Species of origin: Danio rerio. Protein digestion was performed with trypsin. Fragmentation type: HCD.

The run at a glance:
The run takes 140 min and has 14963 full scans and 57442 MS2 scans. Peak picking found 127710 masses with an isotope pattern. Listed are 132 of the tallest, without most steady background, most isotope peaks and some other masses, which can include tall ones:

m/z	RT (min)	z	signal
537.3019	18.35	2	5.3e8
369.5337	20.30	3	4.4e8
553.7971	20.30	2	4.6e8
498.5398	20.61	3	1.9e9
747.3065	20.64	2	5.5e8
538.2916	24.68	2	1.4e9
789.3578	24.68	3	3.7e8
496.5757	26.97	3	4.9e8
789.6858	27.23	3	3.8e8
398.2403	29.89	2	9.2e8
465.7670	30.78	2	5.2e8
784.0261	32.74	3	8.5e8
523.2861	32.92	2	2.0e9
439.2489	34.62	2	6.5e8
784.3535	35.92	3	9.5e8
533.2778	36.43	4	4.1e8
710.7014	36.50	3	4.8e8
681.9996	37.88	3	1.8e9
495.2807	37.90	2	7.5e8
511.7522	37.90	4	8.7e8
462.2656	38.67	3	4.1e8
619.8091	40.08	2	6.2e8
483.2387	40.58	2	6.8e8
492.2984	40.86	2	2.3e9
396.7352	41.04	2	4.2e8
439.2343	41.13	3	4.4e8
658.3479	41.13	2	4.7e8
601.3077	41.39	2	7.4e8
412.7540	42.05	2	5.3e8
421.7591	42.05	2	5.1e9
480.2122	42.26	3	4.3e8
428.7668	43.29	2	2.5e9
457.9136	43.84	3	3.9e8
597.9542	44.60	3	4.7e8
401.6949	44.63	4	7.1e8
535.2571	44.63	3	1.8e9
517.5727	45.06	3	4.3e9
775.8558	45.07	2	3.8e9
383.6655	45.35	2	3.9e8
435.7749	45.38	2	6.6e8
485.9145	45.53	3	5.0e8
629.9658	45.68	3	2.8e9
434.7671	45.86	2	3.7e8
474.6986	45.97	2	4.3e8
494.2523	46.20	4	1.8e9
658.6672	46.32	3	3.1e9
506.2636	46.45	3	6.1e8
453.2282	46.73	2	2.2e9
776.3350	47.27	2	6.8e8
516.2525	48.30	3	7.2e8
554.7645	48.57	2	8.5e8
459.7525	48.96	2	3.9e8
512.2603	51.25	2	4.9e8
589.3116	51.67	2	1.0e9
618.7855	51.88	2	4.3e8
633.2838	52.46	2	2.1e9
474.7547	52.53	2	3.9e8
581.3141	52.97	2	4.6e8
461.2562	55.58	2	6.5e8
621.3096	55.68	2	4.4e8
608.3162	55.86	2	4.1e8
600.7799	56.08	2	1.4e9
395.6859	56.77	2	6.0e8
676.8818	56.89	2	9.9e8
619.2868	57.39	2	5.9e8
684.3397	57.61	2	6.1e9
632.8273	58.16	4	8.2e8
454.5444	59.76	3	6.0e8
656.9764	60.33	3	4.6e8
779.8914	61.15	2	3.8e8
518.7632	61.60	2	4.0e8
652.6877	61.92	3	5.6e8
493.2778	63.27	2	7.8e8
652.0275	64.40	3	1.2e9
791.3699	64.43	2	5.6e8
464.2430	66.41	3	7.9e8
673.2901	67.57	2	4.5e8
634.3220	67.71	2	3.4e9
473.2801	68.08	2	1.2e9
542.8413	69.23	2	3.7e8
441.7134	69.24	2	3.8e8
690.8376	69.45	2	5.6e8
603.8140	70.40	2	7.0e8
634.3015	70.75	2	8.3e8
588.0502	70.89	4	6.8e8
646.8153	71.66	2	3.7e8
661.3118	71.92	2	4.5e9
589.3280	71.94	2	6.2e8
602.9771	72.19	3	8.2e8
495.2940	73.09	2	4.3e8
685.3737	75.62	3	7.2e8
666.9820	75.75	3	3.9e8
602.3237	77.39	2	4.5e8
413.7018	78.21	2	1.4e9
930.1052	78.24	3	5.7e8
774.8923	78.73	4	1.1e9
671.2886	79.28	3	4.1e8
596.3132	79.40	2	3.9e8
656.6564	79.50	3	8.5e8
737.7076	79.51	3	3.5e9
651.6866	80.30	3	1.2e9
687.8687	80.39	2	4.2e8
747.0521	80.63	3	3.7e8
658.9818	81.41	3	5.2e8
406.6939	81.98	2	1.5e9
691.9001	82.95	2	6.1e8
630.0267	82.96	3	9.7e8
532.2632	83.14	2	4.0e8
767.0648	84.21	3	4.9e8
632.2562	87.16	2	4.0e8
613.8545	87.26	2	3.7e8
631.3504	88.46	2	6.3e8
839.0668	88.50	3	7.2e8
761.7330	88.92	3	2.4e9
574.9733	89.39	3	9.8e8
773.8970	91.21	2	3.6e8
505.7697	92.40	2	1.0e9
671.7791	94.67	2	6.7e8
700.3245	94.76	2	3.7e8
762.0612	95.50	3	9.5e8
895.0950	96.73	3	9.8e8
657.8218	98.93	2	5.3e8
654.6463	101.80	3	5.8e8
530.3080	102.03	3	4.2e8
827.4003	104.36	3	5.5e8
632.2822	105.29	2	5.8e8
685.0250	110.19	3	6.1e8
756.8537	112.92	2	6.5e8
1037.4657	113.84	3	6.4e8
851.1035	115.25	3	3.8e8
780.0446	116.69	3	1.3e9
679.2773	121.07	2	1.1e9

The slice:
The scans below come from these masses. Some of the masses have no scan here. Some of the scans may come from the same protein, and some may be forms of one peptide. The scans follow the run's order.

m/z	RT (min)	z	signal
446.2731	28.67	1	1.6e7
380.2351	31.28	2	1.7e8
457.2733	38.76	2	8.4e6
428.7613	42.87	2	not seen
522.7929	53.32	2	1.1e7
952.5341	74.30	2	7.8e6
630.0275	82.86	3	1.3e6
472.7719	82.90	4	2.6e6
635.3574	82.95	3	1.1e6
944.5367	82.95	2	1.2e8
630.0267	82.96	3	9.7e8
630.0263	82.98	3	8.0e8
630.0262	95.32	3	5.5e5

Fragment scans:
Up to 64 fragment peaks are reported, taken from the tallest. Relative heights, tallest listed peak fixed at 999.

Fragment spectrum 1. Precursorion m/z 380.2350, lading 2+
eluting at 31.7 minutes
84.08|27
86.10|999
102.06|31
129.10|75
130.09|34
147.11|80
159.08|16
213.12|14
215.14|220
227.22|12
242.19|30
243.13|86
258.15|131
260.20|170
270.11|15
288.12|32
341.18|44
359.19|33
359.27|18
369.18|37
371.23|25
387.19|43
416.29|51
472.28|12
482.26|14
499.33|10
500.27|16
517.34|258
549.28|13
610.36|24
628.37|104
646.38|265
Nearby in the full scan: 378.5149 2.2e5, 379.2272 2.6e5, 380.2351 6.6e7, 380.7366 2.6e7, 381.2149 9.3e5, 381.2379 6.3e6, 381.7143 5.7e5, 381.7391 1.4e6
Peak labels: 147.11 = y1+, 260.20 = y2+, 359.27 = y3+, 416.29 = y4+, 517.34 = y5+, 646.38 = y6+, 243.13 = b2+, 500.27 = b5+, 129.10 = y1-H2O+, 130.09 = y1-NH3+, 242.19 = y2-H2O+, 499.33 = y5-H2O+, 628.37 = y6-H2O+, 482.26 = b5-H2O+, 215.14 = a2+, 472.28 = a5+, 371.23 = parent-H2O++, 159.08 = internal-TG, 258.15 = internal-TGV, 270.11 = internal-ETG-H2O, 288.12 = internal-ETG, 387.19 = internal-ETGV, 84.08 = immonium K-NH3, 86.10 = immonium L/I, 102.06 = immonium E
Interpretation: IETGVLK
Chance of being right: 0.99
Alternatives: none
Source protein: Elongation factor 1-alpha (eef1a1l3, Q7ZWA1)

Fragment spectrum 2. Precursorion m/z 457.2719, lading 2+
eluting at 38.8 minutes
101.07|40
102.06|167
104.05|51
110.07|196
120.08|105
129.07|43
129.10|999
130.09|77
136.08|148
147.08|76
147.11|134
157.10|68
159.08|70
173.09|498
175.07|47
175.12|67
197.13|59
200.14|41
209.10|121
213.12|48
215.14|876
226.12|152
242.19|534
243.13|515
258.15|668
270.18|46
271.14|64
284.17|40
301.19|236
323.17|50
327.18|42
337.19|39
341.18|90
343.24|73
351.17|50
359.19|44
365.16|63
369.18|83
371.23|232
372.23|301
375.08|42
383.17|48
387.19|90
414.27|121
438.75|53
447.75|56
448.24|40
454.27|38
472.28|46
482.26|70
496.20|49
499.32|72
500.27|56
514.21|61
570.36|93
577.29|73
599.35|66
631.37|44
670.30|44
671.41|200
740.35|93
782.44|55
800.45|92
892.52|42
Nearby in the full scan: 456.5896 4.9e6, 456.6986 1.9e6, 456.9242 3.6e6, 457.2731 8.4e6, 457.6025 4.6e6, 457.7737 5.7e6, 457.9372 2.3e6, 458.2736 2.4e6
Relative to scan 1, this peptide measures about 154.07 Da heavier. Shared peaks include scan 1's b2+ and b5+. Moved by the same mass: that scan's y1+ to 301.19 (y3+ here), y2+ to 414.27 (y4+ here), y4+ to 570.36 (y6+ here), y5+ to 671.41 (y7+ here), y6+ to 800.45 (y8+ here).
Peak labels: 173.09 = y2+, 301.19 = y3+, 414.27 = y4+, 570.36 = y6+, 671.41 = y7+, 800.45 = y8+, 243.13 = b2+, 500.27 = b5+, 371.23 = b7++, 782.44 = y8-H2O+, 482.26 = b5-H2O+, 215.14 = a2+, 472.28 = a5+, 258.15 = internal-TGV, 270.18 = internal-GVL, 387.19 = internal-ETGV, 102.06 = immonium E
Interpretation: IETGVLKPG
Chance of being right: 0.99
Alternatives: none
Source protein: Elongation factor 1-alpha (eef1a1l3, Q7ZWA1)

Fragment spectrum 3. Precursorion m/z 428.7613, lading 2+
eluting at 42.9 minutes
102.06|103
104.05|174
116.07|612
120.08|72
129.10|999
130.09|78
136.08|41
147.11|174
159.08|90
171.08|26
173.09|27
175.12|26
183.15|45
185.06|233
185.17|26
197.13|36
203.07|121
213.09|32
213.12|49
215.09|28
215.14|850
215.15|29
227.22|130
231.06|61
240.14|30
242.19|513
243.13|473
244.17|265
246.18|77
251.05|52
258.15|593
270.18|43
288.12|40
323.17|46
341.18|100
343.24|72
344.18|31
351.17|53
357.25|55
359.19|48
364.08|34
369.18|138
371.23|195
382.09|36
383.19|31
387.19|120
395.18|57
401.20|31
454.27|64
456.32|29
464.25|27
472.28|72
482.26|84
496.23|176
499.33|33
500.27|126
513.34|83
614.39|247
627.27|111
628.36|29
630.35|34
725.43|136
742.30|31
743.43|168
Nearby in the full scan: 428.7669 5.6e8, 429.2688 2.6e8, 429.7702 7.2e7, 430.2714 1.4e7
Against scan 2, this peptide measures about 57.02 Da lighter. Recurring here: scan 2's b2+, b5+ and b7++. Shifted by that mass: scan 2's y2+ to 116.07 (y1+ here), y3+ to 244.17 (y2+ here), y4+ to 357.25 (y3+ here), y6+ to 513.34 (y5+ here), y7+ to 614.39 (y6+ here).
Peak labels: 116.07 = y1+, 244.17 = y2+, 357.25 = y3+, 456.32 = y4+, 513.34 = y5+, 614.39 = y6+, 743.43 = y7+, 243.13 = b2+, 344.18 = b3+, 401.20 = b4+, 500.27 = b5+, 371.23 = b7++, 725.43 = y7-H2O+, 383.19 = b4-H2O+, 482.26 = b5-H2O+, 215.14 = a2+, 472.28 = a5+, 240.14 = internal-TGV-H2O, 258.15 = internal-TGV, 270.18 = internal-GVL, 288.12 = internal-ETG, 387.19 = internal-ETGV, 102.06 = immonium E
Interpretation: IETGVLKP
Chance of being right: 0.99
Alternatives: none
Source protein: Elongation factor 1-alpha (eef1a1l3, Q7ZWA1)

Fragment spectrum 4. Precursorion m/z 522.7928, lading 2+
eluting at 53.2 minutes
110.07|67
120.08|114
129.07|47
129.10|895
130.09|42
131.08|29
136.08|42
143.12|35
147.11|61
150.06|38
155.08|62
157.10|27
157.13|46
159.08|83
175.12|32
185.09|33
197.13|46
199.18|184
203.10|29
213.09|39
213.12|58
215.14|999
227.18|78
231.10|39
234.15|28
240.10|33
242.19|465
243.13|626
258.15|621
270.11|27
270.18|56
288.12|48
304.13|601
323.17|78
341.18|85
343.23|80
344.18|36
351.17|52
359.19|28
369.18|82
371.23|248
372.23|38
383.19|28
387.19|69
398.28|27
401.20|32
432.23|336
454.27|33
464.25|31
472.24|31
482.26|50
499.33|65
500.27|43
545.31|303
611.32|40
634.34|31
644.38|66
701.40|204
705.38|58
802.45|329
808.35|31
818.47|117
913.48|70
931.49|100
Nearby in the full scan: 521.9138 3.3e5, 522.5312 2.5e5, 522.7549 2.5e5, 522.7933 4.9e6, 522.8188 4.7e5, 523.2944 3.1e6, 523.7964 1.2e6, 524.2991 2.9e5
Relative to scan 2, this peptide measures about 131.04 Da heavier. Recurring here: that scan's b2+, b5+ and b7++. Moved by the same mass: that scan's y2+ to 304.13 (y3+ here), y3+ to 432.23 (y4+ here), y4+ to 545.31 (y5+ here), y6+ to 701.40 (y7+ here), y7+ to 802.45 (y8+ here).
Peak labels: 150.06 = y1+, 304.13 = y3+, 432.23 = y4+, 545.31 = y5+, 644.38 = y6+, 701.40 = y7+, 802.45 = y8+, 931.49 = y9+, 243.13 = b2+, 344.18 = b3+, 401.20 = b4+, 500.27 = b5+, 371.23 = b7++, 913.48 = y9-H2O+, 383.19 = b4-H2O+, 482.26 = b5-H2O+, 215.14 = a2+, 129.10 = internal-GV-CO, 131.08 = internal-TG-CO, 155.08 = internal-PG, 157.10 = internal-GV, 159.08 = internal-TG, 203.10 = internal-ET-CO, 213.09 = internal-ET-H2O, 231.10 = internal-ET, 242.19 = internal-LK, 258.15 = internal-TGV, 270.11 = internal-ETG-H2O, 270.18 = internal-GVL, 288.12 = internal-ETG, 387.19 = internal-ETGV, 398.28 = internal-GVLK
Interpretation: IETGVLKPGM
Chance of being right: 0.99
Alternatives: none
Source protein: Elongation factor 1-alpha (eef1a1l3, Q7ZWA1)

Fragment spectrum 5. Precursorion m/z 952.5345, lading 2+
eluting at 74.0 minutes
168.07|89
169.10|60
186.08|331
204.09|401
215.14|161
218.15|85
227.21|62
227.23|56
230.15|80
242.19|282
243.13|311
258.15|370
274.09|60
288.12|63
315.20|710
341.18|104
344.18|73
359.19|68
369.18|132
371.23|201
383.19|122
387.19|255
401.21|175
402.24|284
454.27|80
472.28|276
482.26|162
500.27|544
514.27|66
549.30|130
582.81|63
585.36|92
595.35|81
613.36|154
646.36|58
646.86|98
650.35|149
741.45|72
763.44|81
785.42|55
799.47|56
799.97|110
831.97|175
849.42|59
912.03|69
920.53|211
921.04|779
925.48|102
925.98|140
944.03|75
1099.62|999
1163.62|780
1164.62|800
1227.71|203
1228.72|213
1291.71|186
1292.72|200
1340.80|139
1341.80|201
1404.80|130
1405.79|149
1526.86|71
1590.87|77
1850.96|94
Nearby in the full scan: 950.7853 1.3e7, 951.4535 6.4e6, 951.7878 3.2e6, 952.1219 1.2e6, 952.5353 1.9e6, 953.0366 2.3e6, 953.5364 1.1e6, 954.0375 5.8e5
Compared with scan 4, this peptide measures about 859.48 Da heavier. Shared peaks include that scan's b2+, b3+, b4+ and b5+. Moved by the same mass: scan 4's y3+ to 1163.62 (y11+ here), y4+ to 1291.71 (y12+ here), y5+ to 1404.80 (y13+ here).
Peak labels: 218.15 = y2+, 315.20 = y3+, 402.24 = y4+, 549.30 = y5+, 650.35 = y6+, 763.44 = y7+, 1163.62 = y11+, 1291.71 = y12+, 646.36 = y12++, 1404.80 = y13+, 243.13 = b2+, 344.18 = b3+, 401.21 = b4+, 500.27 = b5+, 613.36 = b6+, 741.45 = b7+, 1099.62 = y11-CH4SO+, 1227.71 = y12-CH4SO+, 1340.80 = y13-CH4SO+, 383.19 = b4-H2O+, 482.26 = b5-H2O+, 595.35 = b6-H2O+, 215.14 = a2+, 472.28 = a5+, 585.36 = a6+, 920.53 = parent-CH4SO++, 258.15 = internal-TGV, 288.12 = internal-ETG, 371.23 = internal-TGVL, 387.19 = internal-ETGV, 514.27 = internal-PGM[Oxidation]VL, 1164.62 = y11+ isotope, 1228.72 = y12-CH4SO+ isotope, 1292.72 = y12+ isotope, 1341.80 = y13-CH4SO+ isotope, 1405.79 = y13+ isotope
Interpretation: IETGVLKPGM[Oxidation]VLTFSPAK
Chance of being right: 0.98
Alternatives: none
Source protein: Elongation factor 1-alpha (eef1a1l3, Q7ZWA1)

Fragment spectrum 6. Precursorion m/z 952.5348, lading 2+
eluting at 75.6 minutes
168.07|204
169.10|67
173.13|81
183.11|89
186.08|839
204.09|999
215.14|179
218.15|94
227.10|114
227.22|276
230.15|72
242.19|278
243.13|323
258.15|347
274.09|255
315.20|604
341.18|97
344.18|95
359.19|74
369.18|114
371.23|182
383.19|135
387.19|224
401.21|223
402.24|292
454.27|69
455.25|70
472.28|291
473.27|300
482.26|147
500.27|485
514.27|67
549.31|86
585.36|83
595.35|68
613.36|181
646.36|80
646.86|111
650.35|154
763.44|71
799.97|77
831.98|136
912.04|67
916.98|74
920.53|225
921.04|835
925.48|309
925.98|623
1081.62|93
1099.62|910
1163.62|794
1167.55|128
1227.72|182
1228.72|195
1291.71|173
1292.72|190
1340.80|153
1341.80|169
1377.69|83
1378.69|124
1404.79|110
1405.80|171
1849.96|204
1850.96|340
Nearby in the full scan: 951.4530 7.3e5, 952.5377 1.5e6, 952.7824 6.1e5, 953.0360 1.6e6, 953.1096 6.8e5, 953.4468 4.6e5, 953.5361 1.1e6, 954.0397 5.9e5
Same precursor as scan 5, but 2 min later. Shared peaks include scan 5's y4+, y5+, y6+, y7+, y11+, y12+, y12++ and y13+.
Peak labels: 218.15 = y2+, 315.20 = y3+, 402.24 = y4+, 549.31 = y5+, 650.35 = y6+, 763.44 = y7+, 1163.62 = y11+, 1291.71 = y12+, 646.36 = y12++, 1404.79 = y13+, 243.13 = b2+, 344.18 = b3+, 401.21 = b4+, 500.27 = b5+, 613.36 = b6+, 1099.62 = y11-CH4SO+, 1227.72 = y12-CH4SO+, 1340.80 = y13-CH4SO+, 383.19 = b4-H2O+, 482.26 = b5-H2O+, 595.35 = b6-H2O+, 215.14 = a2+, 472.28 = a5+, 585.36 = a6+, 920.53 = parent-CH4SO++, 258.15 = internal-TGV, 371.23 = internal-TGVL, 387.19 = internal-ETGV, 514.27 = internal-PGM[Oxidation]VL, 646.86 = y12++ isotope, 1228.72 = y12-CH4SO+ isotope, 1292.72 = y12+ isotope, 1341.80 = y13-CH4SO+ isotope, 1405.80 = y13+ isotope
Interpretation: IETGVLKPGM[Oxidation]VLTFSPAK
Chance of being right: 0.98
Alternatives: none
Source protein: Elongation factor 1-alpha (eef1a1l3, Q7ZWA1)

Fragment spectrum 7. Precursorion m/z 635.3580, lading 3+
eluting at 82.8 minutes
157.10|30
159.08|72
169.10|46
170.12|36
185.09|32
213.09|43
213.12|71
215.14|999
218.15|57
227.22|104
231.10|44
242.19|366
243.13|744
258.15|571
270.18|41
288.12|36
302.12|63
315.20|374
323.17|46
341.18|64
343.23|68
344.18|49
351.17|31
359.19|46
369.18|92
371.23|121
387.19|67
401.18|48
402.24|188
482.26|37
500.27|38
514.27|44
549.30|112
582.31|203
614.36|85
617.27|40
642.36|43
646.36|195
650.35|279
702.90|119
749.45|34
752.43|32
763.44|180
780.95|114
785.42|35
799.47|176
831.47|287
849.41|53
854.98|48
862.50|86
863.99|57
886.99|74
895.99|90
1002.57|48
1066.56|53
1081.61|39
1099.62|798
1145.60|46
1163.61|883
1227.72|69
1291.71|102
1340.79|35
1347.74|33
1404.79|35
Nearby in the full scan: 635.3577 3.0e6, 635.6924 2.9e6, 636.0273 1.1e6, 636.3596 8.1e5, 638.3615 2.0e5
The same neutral mass as scan 5, at another charge, but 9 min later. Shared peaks include scan 5's y4+, y5+, y6+, y7+, y11+, y12+, y12++ and y13+.
Peak labels: 218.15 = y2+, 315.20 = y3+, 402.24 = y4+, 549.30 = y5+, 650.35 = y6+, 763.44 = y7+, 862.50 = y8+, 1066.56 = y10+, 1163.61 = y11+, 582.31 = y11++, 1291.71 = y12+, 646.36 = y12++, 1404.79 = y13+, 702.90 = y13++, 752.43 = y14++, 780.95 = y15++, 831.47 = y16++, 895.99 = y17++, 243.13 = b2+, 344.18 = b3+, 500.27 = b5+, 371.23 = b7++, 1002.57 = y10-CH4SO+, 1099.62 = y11-CH4SO+, 1145.60 = y11-H2O+, 1227.72 = y12-CH4SO+, 614.36 = y12-CH4SO++, 1340.79 = y13-CH4SO+, 799.47 = y16-CH4SO++, 863.99 = y17-CH4SO++, 886.99 = y17-H2O++, 482.26 = b5-H2O+, 215.14 = a2+, 157.10 = internal-GV, 159.08 = internal-TG, 169.10 = internal-PA, 185.09 = internal-SP, 213.09 = internal-ET-H2O, 231.10 = internal-ET, 242.19 = internal-LK, 258.15 = internal-TGV, 270.18 = internal-GVL, 288.12 = internal-ETG, 302.12 = internal-PGM[Oxidation], 387.19 = internal-ETGV, 401.18 = internal-PGM[Oxidation]V, 514.27 = internal-PGM[Oxidation]VL
Interpretation: IETGVLKPGM[Oxidation]VLTFSPAK
Chance of being right: 0.99
Alternatives: none
Source protein: Elongation factor 1-alpha (eef1a1l3, Q7ZWA1)

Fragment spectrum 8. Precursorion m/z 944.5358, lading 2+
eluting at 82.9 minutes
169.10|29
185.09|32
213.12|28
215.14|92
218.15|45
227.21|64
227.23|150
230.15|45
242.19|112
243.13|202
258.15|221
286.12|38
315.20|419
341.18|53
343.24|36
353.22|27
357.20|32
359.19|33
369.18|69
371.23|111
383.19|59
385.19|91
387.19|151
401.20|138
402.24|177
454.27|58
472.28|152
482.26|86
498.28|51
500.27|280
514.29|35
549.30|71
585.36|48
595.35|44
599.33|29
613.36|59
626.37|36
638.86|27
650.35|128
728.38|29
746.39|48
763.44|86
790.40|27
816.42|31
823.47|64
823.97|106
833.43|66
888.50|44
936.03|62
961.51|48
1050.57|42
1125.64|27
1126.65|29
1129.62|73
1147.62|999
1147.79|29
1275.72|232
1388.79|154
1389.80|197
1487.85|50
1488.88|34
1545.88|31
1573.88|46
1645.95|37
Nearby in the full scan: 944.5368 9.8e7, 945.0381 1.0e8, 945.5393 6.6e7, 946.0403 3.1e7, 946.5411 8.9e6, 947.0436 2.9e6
Relative to scan 7, the neutral mass is about 16.00 Da lighter. The peaks in common include that scan's b2+, b5+, y2+, y3+, y4+, y5+, y6+ and y7+. Shifted by that mass, divided by the ion's charge: that scan's y10+ to 1050.57, y11+ to 1147.62, y12+ to 1275.72, y13+ to 1388.79, y16++ to 823.47.
Peak labels: 218.15 = y2+, 315.20 = y3+, 402.24 = y4+, 549.30 = y5+, 650.35 = y6+, 763.44 = y7+, 1050.57 = y10+, 1147.62 = y11+, 1275.72 = y12+, 1388.79 = y13+, 1645.95 = y16+, 823.47 = y16++, 243.13 = b2+, 401.20 = b4+, 500.27 = b5+, 613.36 = b6+, 1125.64 = b11+, 1573.88 = b15+, 1129.62 = y11-H2O+, 383.19 = b4-H2O+, 482.26 = b5-H2O+, 595.35 = b6-H2O+, 215.14 = a2+, 472.28 = a5+, 585.36 = a6+, 1545.88 = a15+, 936.03 = parent-NH3++, 169.10 = internal-PA, 185.09 = internal-SP, 242.19 = internal-LK, 258.15 = internal-TGV, 286.12 = internal-PGM, 371.23 = internal-TGVL, 385.19 = internal-PGMV, 387.19 = internal-ETGV, 498.28 = internal-PGMVL, 823.97 = y16++ isotope, 1126.65 = b11+ isotope, 1389.80 = y13+ isotope
Interpretation: IETGVLKPGMVLTFSPAK
Chance of being right: 0.99
Alternatives: none
Source protein: Elongation factor 1-alpha (eef1a1l3, Q7ZWA1)

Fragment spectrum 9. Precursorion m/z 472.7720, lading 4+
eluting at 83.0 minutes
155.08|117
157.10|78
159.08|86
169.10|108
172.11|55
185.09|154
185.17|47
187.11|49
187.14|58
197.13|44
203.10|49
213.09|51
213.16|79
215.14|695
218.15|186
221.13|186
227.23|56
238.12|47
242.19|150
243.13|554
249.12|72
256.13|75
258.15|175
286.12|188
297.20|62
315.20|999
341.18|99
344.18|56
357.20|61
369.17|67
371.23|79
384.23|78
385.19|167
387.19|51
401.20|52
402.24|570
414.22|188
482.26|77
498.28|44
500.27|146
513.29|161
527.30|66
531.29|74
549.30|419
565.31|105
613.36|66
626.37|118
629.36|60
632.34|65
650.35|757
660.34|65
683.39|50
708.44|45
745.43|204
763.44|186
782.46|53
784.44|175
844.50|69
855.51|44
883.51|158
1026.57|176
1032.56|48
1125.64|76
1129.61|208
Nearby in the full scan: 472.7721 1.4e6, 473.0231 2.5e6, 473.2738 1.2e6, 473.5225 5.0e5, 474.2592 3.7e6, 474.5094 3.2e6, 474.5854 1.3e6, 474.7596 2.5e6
The same neutral mass as scan 8, in a different charge state and at about the same time. Shared peaks include scan 8's b6+, b11+, y2+, y3+, y4+, y5+, y6+ and y7+.
Peak labels: 218.15 = y2+, 315.20 = y3+, 402.24 = y4+, 549.30 = y5+, 650.35 = y6+, 763.44 = y7+, 243.13 = b2+, 344.18 = b3+, 401.20 = b4+, 500.27 = b5+, 613.36 = b6+, 371.23 = b7++, 1026.57 = b10+, 1125.64 = b11+, 297.20 = y3-H2O+, 384.23 = y4-H2O+, 531.29 = y5-H2O+, 632.34 = y6-H2O+, 745.43 = y7-H2O+, 844.50 = y8-H2O+, 1032.56 = y10-H2O+, 1129.61 = y11-H2O+, 565.31 = y11-H2O++, 629.36 = y12-H2O++, 482.26 = b5-H2O+, 215.14 = a2+, 155.08 = internal-PG, 157.10 = internal-GV, 159.08 = internal-TG, 169.10 = internal-PA, 185.09 = internal-SP, 185.17 = internal-VL-CO, 213.16 = internal-VL, 221.13 = internal-TF-CO, 238.12 = internal-SPA-H2O, 242.19 = internal-LK, 249.12 = internal-TF, 256.13 = internal-SPA, 258.15 = internal-TGV, 286.12 = internal-PGM, 385.19 = internal-PGMV, 387.19 = internal-ETGV, 414.22 = internal-KPGM, 498.28 = internal-PGMVL
Interpretation: IETGVLKPGMVLTFSPAK
Chance of being right: 0.99
Alternatives: none
Source protein: Elongation factor 1-alpha (eef1a1l3, Q7ZWA1)

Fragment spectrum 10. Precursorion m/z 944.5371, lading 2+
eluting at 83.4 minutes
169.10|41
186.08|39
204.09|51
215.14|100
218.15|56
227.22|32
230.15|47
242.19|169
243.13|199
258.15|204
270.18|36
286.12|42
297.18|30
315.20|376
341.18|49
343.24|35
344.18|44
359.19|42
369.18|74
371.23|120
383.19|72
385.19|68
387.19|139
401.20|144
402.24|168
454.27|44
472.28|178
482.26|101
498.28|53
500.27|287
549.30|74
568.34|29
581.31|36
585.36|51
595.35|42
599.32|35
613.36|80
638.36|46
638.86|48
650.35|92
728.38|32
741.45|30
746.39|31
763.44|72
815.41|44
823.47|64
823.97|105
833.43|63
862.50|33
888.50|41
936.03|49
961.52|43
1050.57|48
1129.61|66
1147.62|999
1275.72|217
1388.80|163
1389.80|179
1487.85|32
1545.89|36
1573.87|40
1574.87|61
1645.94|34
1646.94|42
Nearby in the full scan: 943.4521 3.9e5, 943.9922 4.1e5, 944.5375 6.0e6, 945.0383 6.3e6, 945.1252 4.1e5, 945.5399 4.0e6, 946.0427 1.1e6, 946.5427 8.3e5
Same neutral mass as scan 9, in a different charge state and at about the same time. Recurring here: scan 9's b5+, b6+, y2+, y3+, y4+, y5+, y6+ and y7+.
Peak labels: 218.15 = y2+, 315.20 = y3+, 402.24 = y4+, 549.30 = y5+, 650.35 = y6+, 763.44 = y7+, 862.50 = y8+, 1050.57 = y10+, 1147.62 = y11+, 1275.72 = y12+, 638.36 = y12++, 1388.80 = y13+, 1645.94 = y16+, 823.47 = y16++, 243.13 = b2+, 344.18 = b3+, 401.20 = b4+, 500.27 = b5+, 613.36 = b6+, 741.45 = b7+, 1573.87 = b15+, 1129.61 = y11-H2O+, 383.19 = b4-H2O+, 482.26 = b5-H2O+, 595.35 = b6-H2O+, 215.14 = a2+, 472.28 = a5+, 585.36 = a6+, 936.03 = parent-NH3++, 169.10 = internal-PA, 242.19 = internal-LK, 258.15 = internal-TGV, 270.18 = internal-GVL, 286.12 = internal-PGM, 371.23 = internal-TGVL, 385.19 = internal-PGMV, 387.19 = internal-ETGV, 498.28 = internal-PGMVL, 599.32 = internal-PGMVLT, 638.86 = y12++ isotope, 823.97 = y16++ isotope, 1389.80 = y13+ isotope, 1574.87 = b15+ isotope, 1646.94 = y16+ isotope
Interpretation: IETGVLKPGMVLTFSPAK
Chance of being right: 0.99
Alternatives: none
Source protein: Elongation factor 1-alpha (eef1a1l3, Q7ZWA1)

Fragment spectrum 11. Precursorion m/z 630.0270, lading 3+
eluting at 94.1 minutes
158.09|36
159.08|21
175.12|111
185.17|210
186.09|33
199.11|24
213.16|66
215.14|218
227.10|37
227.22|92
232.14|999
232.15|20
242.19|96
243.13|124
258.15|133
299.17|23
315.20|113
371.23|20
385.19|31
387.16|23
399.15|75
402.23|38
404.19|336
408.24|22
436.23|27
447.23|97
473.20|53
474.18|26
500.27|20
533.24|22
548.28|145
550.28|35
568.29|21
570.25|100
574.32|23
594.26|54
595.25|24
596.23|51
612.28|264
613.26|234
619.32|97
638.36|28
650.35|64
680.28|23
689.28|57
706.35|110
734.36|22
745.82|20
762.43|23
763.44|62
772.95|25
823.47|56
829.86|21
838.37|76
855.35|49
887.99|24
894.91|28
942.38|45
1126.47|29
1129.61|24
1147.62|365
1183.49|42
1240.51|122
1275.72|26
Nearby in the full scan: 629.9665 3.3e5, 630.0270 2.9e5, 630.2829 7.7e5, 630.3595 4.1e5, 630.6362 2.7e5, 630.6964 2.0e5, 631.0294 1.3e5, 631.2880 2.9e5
The same neutral mass as scan 9, at another charge, but 11 min later. Shared peaks include that scan's b2+, b5+, b7++, y3+, y4+, y6+ and y7+.
Peak labels: 315.20 = y3+, 402.23 = y4+, 650.35 = y6+, 763.44 = y7+, 1147.62 = y11+, 574.32 = y11++, 1275.72 = y12+, 638.36 = y12++, 772.95 = y15++, 823.47 = y16++, 887.99 = y17++, 243.13 = b2+, 500.27 = b5+, 371.23 = b7++, 1129.61 = y11-H2O+, 215.14 = a2+, 258.15 = internal-TGV, 385.19 = internal-PGMV
Interpretation: IETGVLKPGMVLTFSPAK
Chance of being right: 0.99
Alternatives: none
Source protein: Elongation factor 1-alpha (eef1a1l3, Q7ZWA1)

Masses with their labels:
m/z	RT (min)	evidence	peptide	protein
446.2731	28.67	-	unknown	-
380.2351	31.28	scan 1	IETGVLK	eef1a1l3
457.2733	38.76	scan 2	IETGVLKPG	eef1a1l3
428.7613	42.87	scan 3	IETGVLKP	eef1a1l3
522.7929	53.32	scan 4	IETGVLKPGM	eef1a1l3
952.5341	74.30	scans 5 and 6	IETGVLKPGM[Oxidation]VLTFSPAK	eef1a1l3
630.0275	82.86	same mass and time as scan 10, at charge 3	IETGVLKPGMVLTFSPAK	eef1a1l3
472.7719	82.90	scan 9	IETGVLKPGMVLTFSPAK	eef1a1l3
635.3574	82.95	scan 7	IETGVLKPGM[Oxidation]VLTFSPAK	eef1a1l3
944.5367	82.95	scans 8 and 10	IETGVLKPGMVLTFSPAK	eef1a1l3
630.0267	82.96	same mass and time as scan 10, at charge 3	IETGVLKPGMVLTFSPAK	eef1a1l3
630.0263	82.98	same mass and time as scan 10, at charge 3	IETGVLKPGMVLTFSPAK	eef1a1l3
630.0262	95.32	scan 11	IETGVLKPGMVLTFSPAK	eef1a1l3

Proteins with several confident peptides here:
- Scans 1, 2, 3, 4, 5, 6, 7, 8, 9, 10 and 11: 5 peptides of Elongation factor 1-alpha (eef1a1l3, Q7ZWA1). These scans cover residues 292-309 of its 483 residues.